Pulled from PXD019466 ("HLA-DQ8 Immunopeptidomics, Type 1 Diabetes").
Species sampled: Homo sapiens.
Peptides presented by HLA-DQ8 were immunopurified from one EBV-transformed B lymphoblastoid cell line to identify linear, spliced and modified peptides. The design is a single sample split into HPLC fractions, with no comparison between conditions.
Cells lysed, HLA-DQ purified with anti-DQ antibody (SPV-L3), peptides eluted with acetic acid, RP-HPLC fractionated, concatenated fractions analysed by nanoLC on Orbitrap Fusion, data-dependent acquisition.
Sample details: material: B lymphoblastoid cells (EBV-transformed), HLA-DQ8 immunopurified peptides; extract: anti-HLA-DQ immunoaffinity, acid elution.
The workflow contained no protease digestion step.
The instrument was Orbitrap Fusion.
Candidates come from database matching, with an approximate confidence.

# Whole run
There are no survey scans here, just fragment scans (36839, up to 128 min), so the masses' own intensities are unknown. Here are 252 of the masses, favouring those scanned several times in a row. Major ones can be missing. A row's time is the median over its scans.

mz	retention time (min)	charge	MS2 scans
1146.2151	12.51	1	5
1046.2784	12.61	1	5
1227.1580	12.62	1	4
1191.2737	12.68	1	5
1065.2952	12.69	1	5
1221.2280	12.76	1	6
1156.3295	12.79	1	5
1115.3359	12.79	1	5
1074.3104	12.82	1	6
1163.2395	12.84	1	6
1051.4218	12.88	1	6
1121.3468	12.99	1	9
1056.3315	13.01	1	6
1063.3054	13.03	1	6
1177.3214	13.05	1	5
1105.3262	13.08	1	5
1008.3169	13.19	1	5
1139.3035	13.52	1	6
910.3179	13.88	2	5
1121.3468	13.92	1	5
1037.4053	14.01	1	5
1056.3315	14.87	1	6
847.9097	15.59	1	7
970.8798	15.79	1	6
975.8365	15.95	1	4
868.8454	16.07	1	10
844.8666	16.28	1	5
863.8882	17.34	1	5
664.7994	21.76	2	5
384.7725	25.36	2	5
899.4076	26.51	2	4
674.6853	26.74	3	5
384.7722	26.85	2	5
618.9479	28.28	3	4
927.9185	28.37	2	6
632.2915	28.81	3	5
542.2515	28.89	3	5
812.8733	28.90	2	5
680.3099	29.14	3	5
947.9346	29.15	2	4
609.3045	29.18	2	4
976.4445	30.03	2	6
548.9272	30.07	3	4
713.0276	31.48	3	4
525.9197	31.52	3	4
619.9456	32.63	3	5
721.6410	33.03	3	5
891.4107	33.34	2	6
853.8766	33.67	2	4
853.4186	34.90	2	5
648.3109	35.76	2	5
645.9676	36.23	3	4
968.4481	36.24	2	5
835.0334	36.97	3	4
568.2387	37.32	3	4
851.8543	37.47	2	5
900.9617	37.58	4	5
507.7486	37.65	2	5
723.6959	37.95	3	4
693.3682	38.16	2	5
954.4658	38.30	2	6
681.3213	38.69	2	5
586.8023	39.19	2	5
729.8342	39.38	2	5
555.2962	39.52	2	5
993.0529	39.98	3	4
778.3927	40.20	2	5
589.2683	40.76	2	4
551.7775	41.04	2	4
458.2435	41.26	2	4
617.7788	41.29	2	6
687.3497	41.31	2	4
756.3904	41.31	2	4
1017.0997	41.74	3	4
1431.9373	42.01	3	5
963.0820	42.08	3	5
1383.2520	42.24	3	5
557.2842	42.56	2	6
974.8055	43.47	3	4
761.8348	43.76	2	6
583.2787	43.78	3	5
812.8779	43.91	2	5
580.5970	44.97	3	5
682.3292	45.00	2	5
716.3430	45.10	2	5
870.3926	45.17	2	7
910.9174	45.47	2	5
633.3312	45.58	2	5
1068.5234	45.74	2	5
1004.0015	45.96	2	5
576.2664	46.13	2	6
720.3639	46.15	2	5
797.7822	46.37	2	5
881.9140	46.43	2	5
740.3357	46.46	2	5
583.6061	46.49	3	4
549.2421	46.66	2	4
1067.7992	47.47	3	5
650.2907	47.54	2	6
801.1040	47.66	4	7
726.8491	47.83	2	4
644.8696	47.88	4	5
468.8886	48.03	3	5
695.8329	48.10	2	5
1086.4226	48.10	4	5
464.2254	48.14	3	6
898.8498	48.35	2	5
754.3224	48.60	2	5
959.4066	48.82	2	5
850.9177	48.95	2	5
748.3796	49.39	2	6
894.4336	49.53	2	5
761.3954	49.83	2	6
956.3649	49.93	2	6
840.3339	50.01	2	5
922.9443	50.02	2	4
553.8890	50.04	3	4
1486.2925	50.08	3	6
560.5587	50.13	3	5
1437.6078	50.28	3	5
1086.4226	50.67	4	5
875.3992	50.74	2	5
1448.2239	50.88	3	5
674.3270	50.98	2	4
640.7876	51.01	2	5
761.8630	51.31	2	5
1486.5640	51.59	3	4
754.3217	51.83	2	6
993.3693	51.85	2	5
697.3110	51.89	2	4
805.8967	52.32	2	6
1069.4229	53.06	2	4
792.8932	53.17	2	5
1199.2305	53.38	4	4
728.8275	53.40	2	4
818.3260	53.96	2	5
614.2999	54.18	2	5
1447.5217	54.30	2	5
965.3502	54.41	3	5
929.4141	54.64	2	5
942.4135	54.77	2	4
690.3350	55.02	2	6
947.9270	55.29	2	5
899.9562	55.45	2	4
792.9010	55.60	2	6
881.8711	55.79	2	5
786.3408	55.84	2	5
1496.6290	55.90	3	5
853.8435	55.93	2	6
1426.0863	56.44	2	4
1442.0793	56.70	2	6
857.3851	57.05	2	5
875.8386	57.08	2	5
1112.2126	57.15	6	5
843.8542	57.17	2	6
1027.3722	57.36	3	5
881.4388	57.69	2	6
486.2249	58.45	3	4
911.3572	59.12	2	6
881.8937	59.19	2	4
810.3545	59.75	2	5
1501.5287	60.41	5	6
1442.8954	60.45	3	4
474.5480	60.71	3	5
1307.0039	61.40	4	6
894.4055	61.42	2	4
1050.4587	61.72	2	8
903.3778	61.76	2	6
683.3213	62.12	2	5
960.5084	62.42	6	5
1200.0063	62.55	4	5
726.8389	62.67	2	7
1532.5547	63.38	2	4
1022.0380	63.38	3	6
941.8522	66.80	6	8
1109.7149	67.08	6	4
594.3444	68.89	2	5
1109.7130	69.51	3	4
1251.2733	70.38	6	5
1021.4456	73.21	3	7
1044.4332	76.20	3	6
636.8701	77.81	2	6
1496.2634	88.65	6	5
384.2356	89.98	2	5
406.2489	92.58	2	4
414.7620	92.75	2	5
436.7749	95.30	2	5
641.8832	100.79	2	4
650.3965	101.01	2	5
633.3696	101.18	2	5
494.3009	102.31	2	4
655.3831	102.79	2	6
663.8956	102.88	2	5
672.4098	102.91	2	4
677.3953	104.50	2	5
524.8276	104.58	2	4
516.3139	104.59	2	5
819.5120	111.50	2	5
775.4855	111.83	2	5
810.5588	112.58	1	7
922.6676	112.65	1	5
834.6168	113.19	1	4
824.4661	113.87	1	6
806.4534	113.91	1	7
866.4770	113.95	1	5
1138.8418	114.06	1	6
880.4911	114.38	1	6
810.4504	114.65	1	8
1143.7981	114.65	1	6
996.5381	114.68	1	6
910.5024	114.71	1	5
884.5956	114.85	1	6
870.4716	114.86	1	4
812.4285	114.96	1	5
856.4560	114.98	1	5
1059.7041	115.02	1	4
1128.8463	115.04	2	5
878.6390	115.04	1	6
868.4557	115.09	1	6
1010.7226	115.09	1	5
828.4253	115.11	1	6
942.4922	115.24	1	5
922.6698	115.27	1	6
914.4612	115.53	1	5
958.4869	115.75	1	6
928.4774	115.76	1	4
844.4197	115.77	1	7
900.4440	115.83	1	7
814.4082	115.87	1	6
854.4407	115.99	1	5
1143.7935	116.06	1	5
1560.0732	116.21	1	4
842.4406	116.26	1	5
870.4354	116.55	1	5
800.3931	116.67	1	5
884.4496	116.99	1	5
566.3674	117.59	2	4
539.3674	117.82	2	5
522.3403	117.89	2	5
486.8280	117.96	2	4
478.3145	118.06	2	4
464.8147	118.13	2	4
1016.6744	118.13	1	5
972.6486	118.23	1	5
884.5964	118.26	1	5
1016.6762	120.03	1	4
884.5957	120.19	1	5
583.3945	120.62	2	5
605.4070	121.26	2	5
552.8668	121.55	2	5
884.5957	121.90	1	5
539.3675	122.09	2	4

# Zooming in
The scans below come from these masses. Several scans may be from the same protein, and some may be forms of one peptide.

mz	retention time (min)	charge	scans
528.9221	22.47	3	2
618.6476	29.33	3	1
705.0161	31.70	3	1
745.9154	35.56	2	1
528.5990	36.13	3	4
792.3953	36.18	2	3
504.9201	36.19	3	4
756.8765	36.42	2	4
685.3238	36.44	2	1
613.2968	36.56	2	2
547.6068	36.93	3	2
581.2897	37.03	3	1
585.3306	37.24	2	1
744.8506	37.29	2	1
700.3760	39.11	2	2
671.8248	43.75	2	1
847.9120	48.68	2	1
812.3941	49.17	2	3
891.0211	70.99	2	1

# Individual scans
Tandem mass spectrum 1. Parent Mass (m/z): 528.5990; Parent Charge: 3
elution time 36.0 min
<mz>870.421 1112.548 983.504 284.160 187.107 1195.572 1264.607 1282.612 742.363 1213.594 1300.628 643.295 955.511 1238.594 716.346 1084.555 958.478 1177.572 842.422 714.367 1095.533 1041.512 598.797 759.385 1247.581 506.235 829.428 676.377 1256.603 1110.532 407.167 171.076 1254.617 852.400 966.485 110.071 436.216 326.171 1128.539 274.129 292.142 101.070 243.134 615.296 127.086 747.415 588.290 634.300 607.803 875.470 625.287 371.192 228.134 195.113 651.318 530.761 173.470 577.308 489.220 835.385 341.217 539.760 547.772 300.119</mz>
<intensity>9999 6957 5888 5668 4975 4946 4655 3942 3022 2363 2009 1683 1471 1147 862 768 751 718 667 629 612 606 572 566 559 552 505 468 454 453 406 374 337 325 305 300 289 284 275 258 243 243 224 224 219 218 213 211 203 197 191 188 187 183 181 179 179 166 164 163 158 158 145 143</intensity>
Peak labels:
y2	187.107
y3	284.160
y4	371.192
y7	714.367
y8	842.422
b3	292.142
b4	407.167
b5	506.235
b6	643.295
b7	742.363
b8	870.421
b9	983.504
b10	1112.548
b11	1213.594
b12	1300.628
b3-H2O	274.129
b6-H2O	625.287
b9-NH3	966.485
b10-H2O(2+)	547.772
b12-H2O	1282.612
a2	127.086
a6	615.296
a9	955.511
a10	1084.555
internal-PP	195.113
internal-VQ	228.134
internal-IE	243.134
internal-VQI	341.217
internal-HDVH	489.220
Imm-Q	101.070
Imm-H	110.071
Candidate: GPHDVHVQIETSPPA
Assignment confidence: 99%
Source protein: L-amino-acid oxidase (IL4I1, Q96RQ9)

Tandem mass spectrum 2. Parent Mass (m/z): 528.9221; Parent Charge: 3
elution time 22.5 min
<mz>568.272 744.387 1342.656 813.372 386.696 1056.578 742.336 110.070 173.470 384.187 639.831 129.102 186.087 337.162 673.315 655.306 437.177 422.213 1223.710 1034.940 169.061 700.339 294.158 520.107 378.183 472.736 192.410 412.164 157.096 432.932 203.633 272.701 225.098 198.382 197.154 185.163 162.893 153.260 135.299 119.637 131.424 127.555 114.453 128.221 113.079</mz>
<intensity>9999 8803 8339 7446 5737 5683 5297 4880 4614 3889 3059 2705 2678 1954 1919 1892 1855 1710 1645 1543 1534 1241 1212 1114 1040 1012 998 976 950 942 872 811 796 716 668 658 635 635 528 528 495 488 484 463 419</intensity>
Peak labels:
y3	384.187
y5	568.272
y6	655.306
y7	742.336
y8	813.372
y13	1342.656
y14(2+)	700.339
b2	186.087
b7	673.315
b7(2+)	337.162
b8(2+)	386.696
b9(2+)	422.213
b2-NH3	169.061
b3-H2O	225.098
b8-NH3(2+)	378.183
internal-GV-CO	129.102
internal-GV	157.096
internal-GHV	294.158
internal-PSHD	437.177
Imm-H	110.070
Candidate: GQGHVHGVASSPSHDL
Assignment confidence: 99%
Source protein: L-amino-acid oxidase (IL4I1, Q96RQ9)

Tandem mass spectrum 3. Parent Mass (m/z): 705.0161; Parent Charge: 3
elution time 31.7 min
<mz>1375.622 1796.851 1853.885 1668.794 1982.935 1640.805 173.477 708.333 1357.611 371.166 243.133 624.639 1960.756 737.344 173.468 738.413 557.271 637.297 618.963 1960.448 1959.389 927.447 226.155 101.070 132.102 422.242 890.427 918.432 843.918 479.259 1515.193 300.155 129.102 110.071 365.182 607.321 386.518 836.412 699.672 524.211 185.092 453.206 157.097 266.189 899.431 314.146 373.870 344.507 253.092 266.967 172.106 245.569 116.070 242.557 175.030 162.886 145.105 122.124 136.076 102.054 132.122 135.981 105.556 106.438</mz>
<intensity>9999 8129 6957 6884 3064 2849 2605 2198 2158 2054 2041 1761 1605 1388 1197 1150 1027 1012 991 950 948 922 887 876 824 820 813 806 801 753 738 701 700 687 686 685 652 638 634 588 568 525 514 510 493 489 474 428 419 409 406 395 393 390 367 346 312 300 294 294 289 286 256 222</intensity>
Peak labels:
y1	132.102
y7	738.413
b2	185.092
b5	524.211
b6	637.297
b7	708.333
b13	1375.622
b16	1668.794
b17	1796.851
b18	1853.885
b18(2+)	927.447
y2-NH3	243.133
y3-NH3	300.155
y16-H2O(2+)	843.918
b13-H2O	1357.611
b17-NH3(2+)	890.427
b18-H2O(2+)	918.432
a2	157.097
a16	1640.805
internal-HD	253.092
internal-QGQ	314.146
internal-PPVQ	422.242
internal-SHDL	453.206
internal-PPVQG	479.259
internal-PPVQGQ	607.321
Imm-Q	101.070
Imm-E	102.054
Imm-H	110.071
Candidate: SPSHDLAKEEGSHPPVQGQL
Assignment confidence: 99%
Source protein: L-amino-acid oxidase (IL4I1, Q96RQ9)

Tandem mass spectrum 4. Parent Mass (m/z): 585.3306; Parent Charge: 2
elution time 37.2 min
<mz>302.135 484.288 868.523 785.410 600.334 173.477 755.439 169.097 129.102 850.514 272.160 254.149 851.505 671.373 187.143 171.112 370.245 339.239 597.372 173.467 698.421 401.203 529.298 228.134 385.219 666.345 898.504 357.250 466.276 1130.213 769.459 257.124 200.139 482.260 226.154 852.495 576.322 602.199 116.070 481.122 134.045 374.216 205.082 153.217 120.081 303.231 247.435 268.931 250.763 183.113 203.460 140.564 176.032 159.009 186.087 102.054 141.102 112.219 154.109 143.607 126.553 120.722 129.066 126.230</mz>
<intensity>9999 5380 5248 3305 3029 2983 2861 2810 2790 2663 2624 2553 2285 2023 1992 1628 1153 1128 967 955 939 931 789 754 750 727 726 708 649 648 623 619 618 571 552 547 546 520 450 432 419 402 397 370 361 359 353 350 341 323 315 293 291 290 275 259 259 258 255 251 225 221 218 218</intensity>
Peak labels:
y1	134.045
y2	205.082
y3	302.135
y4	401.203
y5	529.298
y6	600.334
y7	671.373
y8	785.410
y9	898.504
b2	171.112
b3	272.160
b8	769.459
b9	868.523
b3-H2O	254.149
b5-NH3	482.260
b9-H2O	850.514
b9-NH3	851.505
prec-H2O(2+)	576.322
internal-PA-CO	141.102
internal-PA	169.097
internal-NA	186.087
internal-AK	200.139
internal-LN	228.134
internal-NAA	257.124
internal-AAKV	370.245
internal-NAAK	385.219
Candidate: IGTLNAAKVPAD
Assignment confidence: 99%
Source protein: Triosephosphate isomerase (TPI1, P60174)

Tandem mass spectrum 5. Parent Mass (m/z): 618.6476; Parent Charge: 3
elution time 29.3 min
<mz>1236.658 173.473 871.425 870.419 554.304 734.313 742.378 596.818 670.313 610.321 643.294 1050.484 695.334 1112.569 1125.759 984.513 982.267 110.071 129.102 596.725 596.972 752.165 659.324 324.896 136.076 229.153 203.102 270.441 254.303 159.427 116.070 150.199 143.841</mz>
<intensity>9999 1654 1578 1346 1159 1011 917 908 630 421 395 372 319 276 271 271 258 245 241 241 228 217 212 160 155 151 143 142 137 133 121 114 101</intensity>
Compared with scan 1, the neutral mass is about 270.15 Da heavier. The peaks in common include that scan's b6 and b8. Moved by the same mass: that scan's y3 to 554.304 (y5 here), y7 to 984.513 (y9 here).
Peak labels:
y5	554.304
y8	871.425
y9	984.513
b6	643.294
b8	870.419
Imm-H	110.071
Candidate: GPHDVHVQIETSPPARN
Assignment confidence: 90%
Source protein: L-amino-acid oxidase (IL4I1, Q96RQ9)

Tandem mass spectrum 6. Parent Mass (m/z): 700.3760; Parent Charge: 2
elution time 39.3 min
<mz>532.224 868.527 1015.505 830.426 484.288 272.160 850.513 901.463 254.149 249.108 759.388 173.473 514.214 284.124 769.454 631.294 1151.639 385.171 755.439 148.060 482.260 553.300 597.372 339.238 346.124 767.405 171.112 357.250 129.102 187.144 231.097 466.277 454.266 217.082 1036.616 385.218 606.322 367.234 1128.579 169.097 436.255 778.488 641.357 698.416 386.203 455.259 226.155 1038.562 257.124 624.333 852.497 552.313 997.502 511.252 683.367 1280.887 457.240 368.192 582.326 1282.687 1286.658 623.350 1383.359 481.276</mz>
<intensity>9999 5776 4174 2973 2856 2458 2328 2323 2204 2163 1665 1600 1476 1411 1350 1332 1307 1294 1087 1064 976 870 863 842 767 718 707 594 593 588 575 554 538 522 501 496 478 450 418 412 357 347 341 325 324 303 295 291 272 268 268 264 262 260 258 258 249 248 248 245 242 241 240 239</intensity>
Compared with scan 4, this peptide measures about 230.09 Da heavier. Recurring here: scan 4's b2, b3, b8 and b9. Moved by the same mass: scan 4's y3 to 532.224 (y5 here), y4 to 631.294 (y6 here), y5 to 759.388 (y7 here), y6 to 830.426 (y8 here), y7 to 901.463 (y9 here).
Peak labels:
y1	148.060
y2	249.108
y5	532.224
y6	631.294
y7	759.388
y8	830.426
y9	901.463
y10	1015.505
y11	1128.579
y13	1286.658
b2	171.112
b3	272.160
b7	641.357
b8	769.454
b9	868.527
b11	1036.616
b12	1151.639
y2-H2O	231.097
y3-H2O	346.124
y5-H2O	514.214
y10-H2O	997.502
y12-H2O(2+)	606.322
b3-H2O	254.149
b4-H2O	367.234
b5-H2O	481.276
b5-NH3	482.260
b6-H2O	552.313
b6-NH3	553.300
b7-H2O	623.350
b7-NH3	624.333
b9-H2O	850.513
internal-PA	169.097
internal-DT	217.082
internal-NAA	257.124
internal-PAD	284.124
internal-PADT	385.171
internal-NAAK	385.218
internal-GTLN	386.203
Candidate: IGTLNAAKVPADTE
Assignment confidence: 99%
Source protein: Triosephosphate isomerase (TPI1, P60174)

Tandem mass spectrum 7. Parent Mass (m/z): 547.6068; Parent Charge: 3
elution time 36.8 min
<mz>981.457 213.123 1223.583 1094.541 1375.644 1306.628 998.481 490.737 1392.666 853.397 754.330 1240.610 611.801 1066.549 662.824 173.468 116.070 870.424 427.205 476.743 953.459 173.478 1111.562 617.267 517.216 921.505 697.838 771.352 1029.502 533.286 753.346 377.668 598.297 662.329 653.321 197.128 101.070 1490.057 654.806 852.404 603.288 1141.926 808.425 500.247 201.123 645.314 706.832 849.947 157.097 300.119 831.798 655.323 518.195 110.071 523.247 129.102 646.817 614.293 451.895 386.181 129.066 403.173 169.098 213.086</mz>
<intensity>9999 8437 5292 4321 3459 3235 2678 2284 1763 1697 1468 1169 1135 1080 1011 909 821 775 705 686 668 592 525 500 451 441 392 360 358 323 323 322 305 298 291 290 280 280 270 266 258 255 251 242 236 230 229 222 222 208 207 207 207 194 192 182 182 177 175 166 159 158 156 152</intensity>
Peak labels:
y1	116.070
y2	213.123
b7	771.352
b7(2+)	386.181
b8	870.424
b9	998.481
b10	1111.562
b11	1240.610
b4-NH3	403.173
b5-H2O	517.216
b5-NH3	518.195
b6-NH3	617.267
b7-H2O	753.346
b7-NH3	754.330
b7-NH3(2+)	377.668
b8-H2O	852.404
b8-NH3	853.397
b8-NH3(2+)	427.205
b9-NH3	981.457
b9-H2O(2+)	490.737
b10-NH3	1094.541
b11-NH3	1223.583
b11-H2O(2+)	611.801
b12-H2O(2+)	662.329
b12-NH3(2+)	662.824
a1	101.070
Imm-H	110.071
Candidate: QGPHDVHVQIETSPP
Assignment confidence: 99%
Source protein: L-amino-acid oxidase (IL4I1, Q96RQ9)

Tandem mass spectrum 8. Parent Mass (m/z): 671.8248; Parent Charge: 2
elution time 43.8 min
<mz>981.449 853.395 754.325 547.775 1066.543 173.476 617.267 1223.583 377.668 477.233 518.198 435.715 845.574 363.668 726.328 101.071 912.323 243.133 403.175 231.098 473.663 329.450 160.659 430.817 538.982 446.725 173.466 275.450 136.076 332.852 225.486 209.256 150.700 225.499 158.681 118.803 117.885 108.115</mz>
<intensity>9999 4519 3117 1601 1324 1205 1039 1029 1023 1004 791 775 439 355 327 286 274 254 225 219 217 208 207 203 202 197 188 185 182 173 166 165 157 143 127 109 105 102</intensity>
Peak labels:
b4	403.175
b5	518.198
b6	617.267
b7	754.325
b7(2+)	377.668
b8	853.395
b9	981.449
b10(2+)	547.775
b11	1223.583
y2-H2O	231.098
a7	726.328
internal-IE	243.133
Imm-Q	101.071
Candidate: [Gln->pyro-Glu]-QGPHDVHVQIET
Assignment confidence: 99%
Source protein: L-amino-acid oxidase (IL4I1, Q96RQ9)

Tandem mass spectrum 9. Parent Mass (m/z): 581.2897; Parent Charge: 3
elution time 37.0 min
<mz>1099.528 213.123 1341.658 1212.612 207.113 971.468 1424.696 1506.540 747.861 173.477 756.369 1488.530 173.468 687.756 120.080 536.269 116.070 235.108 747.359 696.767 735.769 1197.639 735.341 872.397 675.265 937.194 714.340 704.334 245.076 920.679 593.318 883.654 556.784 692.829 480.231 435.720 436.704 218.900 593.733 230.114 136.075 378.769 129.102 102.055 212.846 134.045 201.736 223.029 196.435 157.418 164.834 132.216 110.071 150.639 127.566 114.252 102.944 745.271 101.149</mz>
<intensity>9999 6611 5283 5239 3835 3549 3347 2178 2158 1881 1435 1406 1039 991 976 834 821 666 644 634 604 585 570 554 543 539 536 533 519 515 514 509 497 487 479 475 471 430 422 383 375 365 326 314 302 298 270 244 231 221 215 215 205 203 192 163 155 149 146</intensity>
Compared with scan 7, this peptide measures about 101.05 Da heavier. Recurring here: that scan's y1 and y2. Moved by the same mass, divided by the ion's charge: scan 7's b7 to 872.397 (b8 here), b7(2+) to 436.704 (b8(2+) here), b8 to 971.468 (b9 here), b9 to 1099.528 (b10 here), b10 to 1212.612 (b11 here).
Peak labels:
y1	116.070
y2	213.123
b2	230.114
b7	735.341
b8	872.397
b8(2+)	436.704
b9	971.468
b10	1099.528
b11	1212.612
b12	1341.658
b13-H2O	1424.696
b14-H2O(2+)	756.369
Imm-E	102.055
Imm-H	110.071
Candidate: TQGPHDVHVQIETSPP
Assignment confidence: 99%
Source protein: L-amino-acid oxidase (IL4I1, Q96RQ9)

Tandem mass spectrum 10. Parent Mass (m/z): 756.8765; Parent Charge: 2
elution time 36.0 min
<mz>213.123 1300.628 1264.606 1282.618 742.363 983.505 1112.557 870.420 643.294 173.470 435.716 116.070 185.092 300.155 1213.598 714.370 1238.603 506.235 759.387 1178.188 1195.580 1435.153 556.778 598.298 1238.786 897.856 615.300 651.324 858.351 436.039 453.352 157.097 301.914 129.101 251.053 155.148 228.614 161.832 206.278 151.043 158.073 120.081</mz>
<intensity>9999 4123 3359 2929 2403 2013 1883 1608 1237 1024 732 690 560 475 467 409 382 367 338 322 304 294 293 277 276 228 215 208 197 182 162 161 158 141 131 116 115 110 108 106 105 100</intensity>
Compared with scan 1, the neutral mass is about 71.04 Da lighter. The peaks in common include scan 1's b5, b6, b7, b8, b9, b10, b11 and b12. Moved by the same mass: that scan's y2 to 116.070 (y1 here), y3 to 213.123 (y2 here), y4 to 300.155 (y3 here).
Peak labels:
y1	116.070
y2	213.123
y3	300.155
b5	506.235
b6	643.294
b7	742.363
b8	870.420
b8(2+)	435.716
b9	983.505
b10	1112.557
b10(2+)	556.778
b11	1213.598
b12	1300.628
b11-H2O	1195.580
b11-H2O(2+)	598.298
b12-H2O	1282.618
a6	615.300
a7	714.370
internal-SP-CO	157.097
internal-SP	185.092
Candidate: GPHDVHVQIETSPP
Assignment confidence: 99%
Source protein: L-amino-acid oxidase (IL4I1, Q96RQ9)

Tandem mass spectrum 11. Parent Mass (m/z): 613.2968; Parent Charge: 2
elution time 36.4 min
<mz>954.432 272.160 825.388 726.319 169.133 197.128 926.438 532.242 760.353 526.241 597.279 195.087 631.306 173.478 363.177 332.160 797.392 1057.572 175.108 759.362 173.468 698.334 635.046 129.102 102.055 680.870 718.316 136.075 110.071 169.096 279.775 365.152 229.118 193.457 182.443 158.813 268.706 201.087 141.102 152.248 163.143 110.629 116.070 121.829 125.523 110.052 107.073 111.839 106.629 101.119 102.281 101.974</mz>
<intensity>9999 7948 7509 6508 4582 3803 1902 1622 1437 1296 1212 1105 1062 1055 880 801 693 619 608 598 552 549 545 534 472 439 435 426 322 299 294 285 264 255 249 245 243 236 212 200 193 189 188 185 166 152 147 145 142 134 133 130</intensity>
Peak labels:
y2	175.108
y3	272.160
b2	195.087
b4	363.177
b5	526.241
b6	597.279
b7	726.319
b8	825.388
b9	954.432
a8	797.392
a9	926.438
internal-PA-CO	141.102
internal-PA	169.096
internal-PV-CO	169.133
internal-PV	197.128
internal-AE	201.087
internal-EV	229.118
internal-PAY	332.160
internal-PAYAE	532.242
internal-PAYAEV	631.306
Imm-E	102.055
Imm-H	110.071
Imm-Y	136.075
Candidate: GHPAYAEVEPVG
Assignment confidence: 99%
Source protein: Plexin domain-containing protein 2 (PLXDC2, Q6UX71)

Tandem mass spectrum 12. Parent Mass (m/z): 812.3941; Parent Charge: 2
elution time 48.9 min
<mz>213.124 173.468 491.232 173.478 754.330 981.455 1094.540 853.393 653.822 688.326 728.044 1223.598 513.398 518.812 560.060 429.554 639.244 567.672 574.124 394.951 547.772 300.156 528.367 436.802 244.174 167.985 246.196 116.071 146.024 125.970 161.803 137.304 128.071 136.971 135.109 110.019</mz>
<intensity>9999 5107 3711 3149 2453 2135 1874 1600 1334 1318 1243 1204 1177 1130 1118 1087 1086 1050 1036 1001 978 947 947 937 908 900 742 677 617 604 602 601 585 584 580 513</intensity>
Against scan 7, this peptide measures about 17.02 Da lighter. The peaks in common include that scan's y1 and y2. Moved by the same mass: that scan's b7 to 754.330, b8 to 853.393, b9 to 981.455, b10 to 1094.540.
Peak labels:
y1	116.071
y2	213.124
y3	300.156
b7	754.330
b8	853.393
b9	981.455
b9(2+)	491.232
b10	1094.540
b10(2+)	547.772
Candidate: [Gln->pyro-Glu]-QGPHDVHVQIETSPP
Assignment confidence: 99%
Source protein: L-amino-acid oxidase (IL4I1, Q96RQ9)

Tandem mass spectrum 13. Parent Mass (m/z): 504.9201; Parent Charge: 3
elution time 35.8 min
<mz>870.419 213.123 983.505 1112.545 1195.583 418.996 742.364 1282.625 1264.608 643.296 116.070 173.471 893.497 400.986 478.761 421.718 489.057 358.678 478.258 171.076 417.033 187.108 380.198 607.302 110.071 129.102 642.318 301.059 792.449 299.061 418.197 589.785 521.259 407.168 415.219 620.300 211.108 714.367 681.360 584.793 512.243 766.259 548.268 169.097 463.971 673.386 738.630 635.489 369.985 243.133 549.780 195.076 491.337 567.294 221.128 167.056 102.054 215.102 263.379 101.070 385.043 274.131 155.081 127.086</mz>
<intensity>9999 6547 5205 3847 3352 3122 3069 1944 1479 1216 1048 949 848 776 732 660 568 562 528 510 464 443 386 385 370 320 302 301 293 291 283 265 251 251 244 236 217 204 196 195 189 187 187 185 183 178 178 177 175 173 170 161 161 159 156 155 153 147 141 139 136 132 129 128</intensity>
The same neutral mass as scan 10, in a different charge state and at about the same time. Shared peaks include that scan's b6, b7, b8, b9, b10, y1 and y2.
Peak labels:
y1	116.070
y2	213.123
b2	155.081
b4	407.168
b6	643.296
b7	742.364
b8	870.419
b9	983.505
b10	1112.545
b11(2+)	607.302
b3-H2O	274.131
b10-NH3(2+)	548.268
b11-H2O	1195.583
b12-H2O	1282.625
a2	127.086
a7	714.367
internal-DV-CO	187.108
internal-DV	215.102
internal-IE	243.133
Imm-Q	101.070
Imm-E	102.054
Imm-H	110.071
Candidate: GPHDVHVQIETSPP
Assignment confidence: 99%
Source protein: L-amino-acid oxidase (IL4I1, Q96RQ9)

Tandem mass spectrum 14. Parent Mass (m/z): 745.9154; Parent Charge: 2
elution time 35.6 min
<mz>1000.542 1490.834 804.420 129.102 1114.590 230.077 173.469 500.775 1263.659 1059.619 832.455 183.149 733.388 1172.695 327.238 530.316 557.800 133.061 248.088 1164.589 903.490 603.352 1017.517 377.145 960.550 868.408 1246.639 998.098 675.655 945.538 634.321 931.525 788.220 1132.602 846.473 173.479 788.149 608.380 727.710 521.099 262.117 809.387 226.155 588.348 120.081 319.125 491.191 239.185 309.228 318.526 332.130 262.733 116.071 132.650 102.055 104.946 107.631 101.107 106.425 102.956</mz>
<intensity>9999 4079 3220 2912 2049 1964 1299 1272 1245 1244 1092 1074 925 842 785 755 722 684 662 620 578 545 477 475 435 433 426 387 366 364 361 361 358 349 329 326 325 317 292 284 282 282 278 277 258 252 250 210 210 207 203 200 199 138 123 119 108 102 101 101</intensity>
Peak labels:
y1	133.061
y2	248.088
y3	319.125
y9	1017.517
y10	1164.589
y11	1263.659
b3	327.238
b5	603.352
b7	832.455
b8	960.550
b9	1059.619
b9(2+)	530.316
b10	1172.695
y2-H2O	230.077
y11-NH3	1246.639
b3-H2O	309.228
a1	101.107
Imm-E	102.055
Imm-F	120.081
Candidate: KVVFEQTKVIADN
Assignment confidence: 99%
Source protein: Triosephosphate isomerase (TPI1, P60174)
Another precursor seems to contribute: DNFNPVSEERGKV (2+), giving b3 377.145, b4 491.191, y5 588.348, y7 804.420, y8 903.490, y9 1000.542, y10 1114.590

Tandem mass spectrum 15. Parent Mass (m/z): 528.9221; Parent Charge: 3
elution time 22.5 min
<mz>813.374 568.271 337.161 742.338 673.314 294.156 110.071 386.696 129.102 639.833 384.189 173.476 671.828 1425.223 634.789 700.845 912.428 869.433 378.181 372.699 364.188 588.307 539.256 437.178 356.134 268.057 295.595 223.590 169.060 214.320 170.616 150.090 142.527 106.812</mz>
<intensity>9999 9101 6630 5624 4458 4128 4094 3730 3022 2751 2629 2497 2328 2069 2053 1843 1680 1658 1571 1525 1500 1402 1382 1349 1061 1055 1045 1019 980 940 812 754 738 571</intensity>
Same precursor as scan 2 and at about the same time. The peaks in common include that scan's b7, b7(2+), b8(2+), y3, y5, y7 and y8.
Peak labels:
y3	384.189
y5	568.271
y7	742.338
y8	813.374
y13(2+)	671.828
b7	673.314
b7(2+)	337.161
b8(2+)	386.696
b2-NH3	169.060
b8-NH3(2+)	378.181
internal-GHV	294.156
internal-PSHD	437.178
Imm-H	110.071
Candidate: GQGHVHGVASSPSHDL
Assignment confidence: 90%
Source protein: L-amino-acid oxidase (IL4I1, Q96RQ9)

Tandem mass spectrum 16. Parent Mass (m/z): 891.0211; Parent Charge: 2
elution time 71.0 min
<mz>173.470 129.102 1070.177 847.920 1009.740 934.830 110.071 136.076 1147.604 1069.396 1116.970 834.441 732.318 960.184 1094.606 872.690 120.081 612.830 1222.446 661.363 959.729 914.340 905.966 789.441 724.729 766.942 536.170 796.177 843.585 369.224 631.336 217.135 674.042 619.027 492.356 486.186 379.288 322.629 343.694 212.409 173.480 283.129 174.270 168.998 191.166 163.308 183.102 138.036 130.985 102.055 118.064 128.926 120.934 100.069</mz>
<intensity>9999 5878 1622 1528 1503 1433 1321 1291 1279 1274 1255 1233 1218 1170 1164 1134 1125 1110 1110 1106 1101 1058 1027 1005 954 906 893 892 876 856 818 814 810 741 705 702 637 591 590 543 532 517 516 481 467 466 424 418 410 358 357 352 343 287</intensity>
Peak labels: nothing assigned
Candidate: unidentified

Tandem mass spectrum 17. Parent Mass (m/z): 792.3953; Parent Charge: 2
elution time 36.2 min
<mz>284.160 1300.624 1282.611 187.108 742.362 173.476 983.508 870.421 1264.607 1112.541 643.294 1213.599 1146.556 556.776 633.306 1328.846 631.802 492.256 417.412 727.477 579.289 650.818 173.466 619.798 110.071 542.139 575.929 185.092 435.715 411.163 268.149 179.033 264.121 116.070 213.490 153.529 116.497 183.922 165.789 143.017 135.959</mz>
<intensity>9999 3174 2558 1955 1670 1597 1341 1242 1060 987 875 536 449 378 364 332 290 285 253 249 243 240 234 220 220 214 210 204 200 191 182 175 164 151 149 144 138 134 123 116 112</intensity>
Same neutral mass as scan 1, in a different charge state and at about the same time. The peaks in common include that scan's b7, b8, b9, b10, b11, b12, y2 and y3.
Peak labels:
y2	187.108
y3	284.160
b6	643.294
b7	742.362
b8	870.421
b8(2+)	435.715
b9	983.508
b9(2+)	492.256
b10	1112.541
b10(2+)	556.776
b11	1213.599
b12	1300.624
b12(2+)	650.818
b12-H2O	1282.611
internal-SP	185.092
Imm-H	110.071
Candidate: GPHDVHVQIETSPPA
Assignment confidence: 99%
Source protein: L-amino-acid oxidase (IL4I1, Q96RQ9)

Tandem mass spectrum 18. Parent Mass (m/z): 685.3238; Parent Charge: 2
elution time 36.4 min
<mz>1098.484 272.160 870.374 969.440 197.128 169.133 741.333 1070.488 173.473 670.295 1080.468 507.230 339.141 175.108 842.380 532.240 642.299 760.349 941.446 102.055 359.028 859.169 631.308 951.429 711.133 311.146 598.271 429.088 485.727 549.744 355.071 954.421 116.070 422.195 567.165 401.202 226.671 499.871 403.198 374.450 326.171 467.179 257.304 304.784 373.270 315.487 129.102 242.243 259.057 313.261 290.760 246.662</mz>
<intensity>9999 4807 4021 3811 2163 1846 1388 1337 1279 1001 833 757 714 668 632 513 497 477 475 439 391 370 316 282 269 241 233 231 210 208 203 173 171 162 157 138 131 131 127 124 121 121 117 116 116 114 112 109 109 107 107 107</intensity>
Compared with scan 11, this peptide measures about 144.05 Da heavier. Recurring here: that scan's y2 and y3. Moved by the same mass: scan 11's b2 to 339.141 (b4 here), b4 to 507.230 (b6 here), b5 to 670.295 (b7 here), b6 to 741.333 (b8 here), b7 to 870.374 (b9 here).
Peak labels:
y2	175.108
y3	272.160
y4	401.202
b4	339.141
b6	507.230
b7	670.295
b8	741.333
b9	870.374
b10	969.440
b11	1098.484
b11(2+)	549.744
b12(2+)	598.271
b10-H2O	951.429
b11-H2O	1080.468
a4	311.146
a7	642.299
a9	842.380
a10	941.446
a11	1070.488
internal-PV-CO	169.133
internal-PV	197.128
internal-VEP	326.171
internal-PAYA	403.198
internal-PAYAE	532.240
internal-PAYAEV	631.308
Imm-E	102.055
Candidate: GSGHPAYAEVEPVG
Assignment confidence: 99%
Source protein: Plexin domain-containing protein 2 (PLXDC2, Q6UX71)

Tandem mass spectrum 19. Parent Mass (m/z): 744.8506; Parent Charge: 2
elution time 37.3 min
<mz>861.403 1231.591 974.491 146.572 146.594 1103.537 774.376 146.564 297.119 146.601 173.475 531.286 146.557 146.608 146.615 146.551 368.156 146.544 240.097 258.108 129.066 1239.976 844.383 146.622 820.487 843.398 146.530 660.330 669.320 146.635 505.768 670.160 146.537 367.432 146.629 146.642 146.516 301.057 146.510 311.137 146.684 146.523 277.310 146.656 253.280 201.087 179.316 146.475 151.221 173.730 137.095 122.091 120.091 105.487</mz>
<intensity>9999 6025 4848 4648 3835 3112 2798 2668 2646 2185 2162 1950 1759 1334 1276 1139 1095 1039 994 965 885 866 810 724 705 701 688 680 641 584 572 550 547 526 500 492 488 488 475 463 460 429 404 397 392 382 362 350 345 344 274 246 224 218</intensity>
Peak labels:
y4	531.286
y5	660.330
y6	774.376
y7	861.403
y8	974.491
y9	1103.537
y11	1231.591
b2	258.108
y7-H2O	843.398
y7-NH3	844.383
b2-H2O	240.097
b3-H2O	297.119
b4-H2O	368.156
internal-GA	129.066
internal-AE	201.087
Candidate: EQGAELSNEERNL
Assignment confidence: 99%
Source protein: 14-3-3 protein zeta/delta (YWHAZ, P63104) (or a close relative)

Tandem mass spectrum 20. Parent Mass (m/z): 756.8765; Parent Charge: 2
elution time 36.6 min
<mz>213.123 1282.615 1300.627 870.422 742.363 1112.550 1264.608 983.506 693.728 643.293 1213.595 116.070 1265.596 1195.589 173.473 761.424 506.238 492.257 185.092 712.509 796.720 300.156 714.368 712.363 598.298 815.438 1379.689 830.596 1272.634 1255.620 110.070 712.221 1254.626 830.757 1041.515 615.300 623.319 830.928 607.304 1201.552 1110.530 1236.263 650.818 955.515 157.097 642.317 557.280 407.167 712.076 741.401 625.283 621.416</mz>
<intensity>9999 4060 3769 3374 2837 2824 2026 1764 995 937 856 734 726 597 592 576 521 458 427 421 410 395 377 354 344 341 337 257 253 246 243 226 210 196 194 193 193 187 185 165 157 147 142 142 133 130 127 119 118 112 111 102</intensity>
Same precursor as scan 10. Shared peaks include that scan's b8, b9, b10, b11, b12, y1, y2 and y3.
Peak labels:
y1	116.070
y2	213.123
y3	300.156
b4	407.167
b5	506.238
b6	643.293
b7	742.363
b8	870.422
b9	983.506
b9(2+)	492.257
b10	1112.550
b11	1213.595
b11(2+)	607.304
b12	1300.627
b12(2+)	650.818
b6-H2O	625.283
b11-H2O	1195.589
b11-H2O(2+)	598.298
b12-H2O	1282.615
a6	615.300
a7	714.368
a9	955.515
a12	1272.634
internal-SP-CO	157.097
internal-SP	185.092
Imm-H	110.070
Candidate: GPHDVHVQIETSPP
Assignment confidence: 99%
Source protein: L-amino-acid oxidase (IL4I1, Q96RQ9)

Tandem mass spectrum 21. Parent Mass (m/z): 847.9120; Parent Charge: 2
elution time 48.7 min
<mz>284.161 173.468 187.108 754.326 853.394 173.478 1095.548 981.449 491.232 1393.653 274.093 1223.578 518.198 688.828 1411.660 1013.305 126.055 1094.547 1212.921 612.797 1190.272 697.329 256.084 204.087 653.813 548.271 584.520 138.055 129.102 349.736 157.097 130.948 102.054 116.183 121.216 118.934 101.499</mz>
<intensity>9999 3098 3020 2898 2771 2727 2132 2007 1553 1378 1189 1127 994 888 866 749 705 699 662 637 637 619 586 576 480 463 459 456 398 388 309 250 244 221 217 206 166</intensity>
Against scan 12, the neutral mass is about 71.04 Da heavier. Shared peaks include scan 12's b7, b8, b9, b9(2+) and b10. Shifted by that mass: that scan's y1 to 187.108 (y2 here), y2 to 284.161 (y3 here).
Peak labels:
y2	187.108
y3	284.161
b5	518.198
b7	754.326
b8	853.394
b9	981.449
b9(2+)	491.232
b10	1094.547
b11	1223.578
b13	1411.660
b12-H2O(2+)	653.813
b13-H2O	1393.653
b13-H2O(2+)	697.329
Imm-E	102.054
Candidate: [Gln->pyro-Glu]-QGPHDVHVQIETSPPA
Assignment confidence: 99%
Source protein: L-amino-acid oxidase (IL4I1, Q96RQ9)

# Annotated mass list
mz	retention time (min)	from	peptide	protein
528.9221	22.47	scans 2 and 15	GQGHVHGVASSPSHDL	IL4I1
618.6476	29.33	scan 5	GPHDVHVQIETSPPARN	IL4I1
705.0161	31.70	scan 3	SPSHDLAKEEGSHPPVQGQL	IL4I1
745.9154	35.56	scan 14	KVVFEQTKVIADN	TPI1
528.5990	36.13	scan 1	GPHDVHVQIETSPPA	IL4I1
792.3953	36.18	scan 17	GPHDVHVQIETSPPA	IL4I1
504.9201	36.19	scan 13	GPHDVHVQIETSPP	IL4I1
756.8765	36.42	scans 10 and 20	GPHDVHVQIETSPP	IL4I1
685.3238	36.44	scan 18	GSGHPAYAEVEPVG	PLXDC2
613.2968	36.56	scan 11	GHPAYAEVEPVG	PLXDC2
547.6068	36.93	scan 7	QGPHDVHVQIETSPP	IL4I1
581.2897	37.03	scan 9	TQGPHDVHVQIETSPP	IL4I1
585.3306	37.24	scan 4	IGTLNAAKVPAD	TPI1
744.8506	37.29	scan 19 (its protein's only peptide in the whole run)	EQGAELSNEERNL	YWHAZ (or a close relative) (rests on one peptide)
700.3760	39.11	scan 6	IGTLNAAKVPADTE	TPI1
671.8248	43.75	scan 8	[Gln->pyro-Glu]-QGPHDVHVQIET	IL4I1
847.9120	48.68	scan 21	[Gln->pyro-Glu]-QGPHDVHVQIETSPPA	IL4I1
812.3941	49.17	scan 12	[Gln->pyro-Glu]-QGPHDVHVQIETSPP	IL4I1
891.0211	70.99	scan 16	unknown	-

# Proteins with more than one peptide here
- Scans 1, 2, 3, 5, 7, 8, 9, 10, 12, 13, 15, 17, 20 and 21: 9 peptides of L-amino-acid oxidase (IL4I1, Q96RQ9). These scans cover residues 291-309 and 526-555 of its 567 residues.
- Scans 4, 6 and 14: 3 peptides of Triosephosphate isomerase (TPI1, P60174). These scans cover residues 26-39 and 142-154 of its 249 residues.
- Scans 11 and 18: 2 peptides of Plexin domain-containing protein 2 (PLXDC2, Q6UX71). These scans cover residues 505-518 of its 529 residues.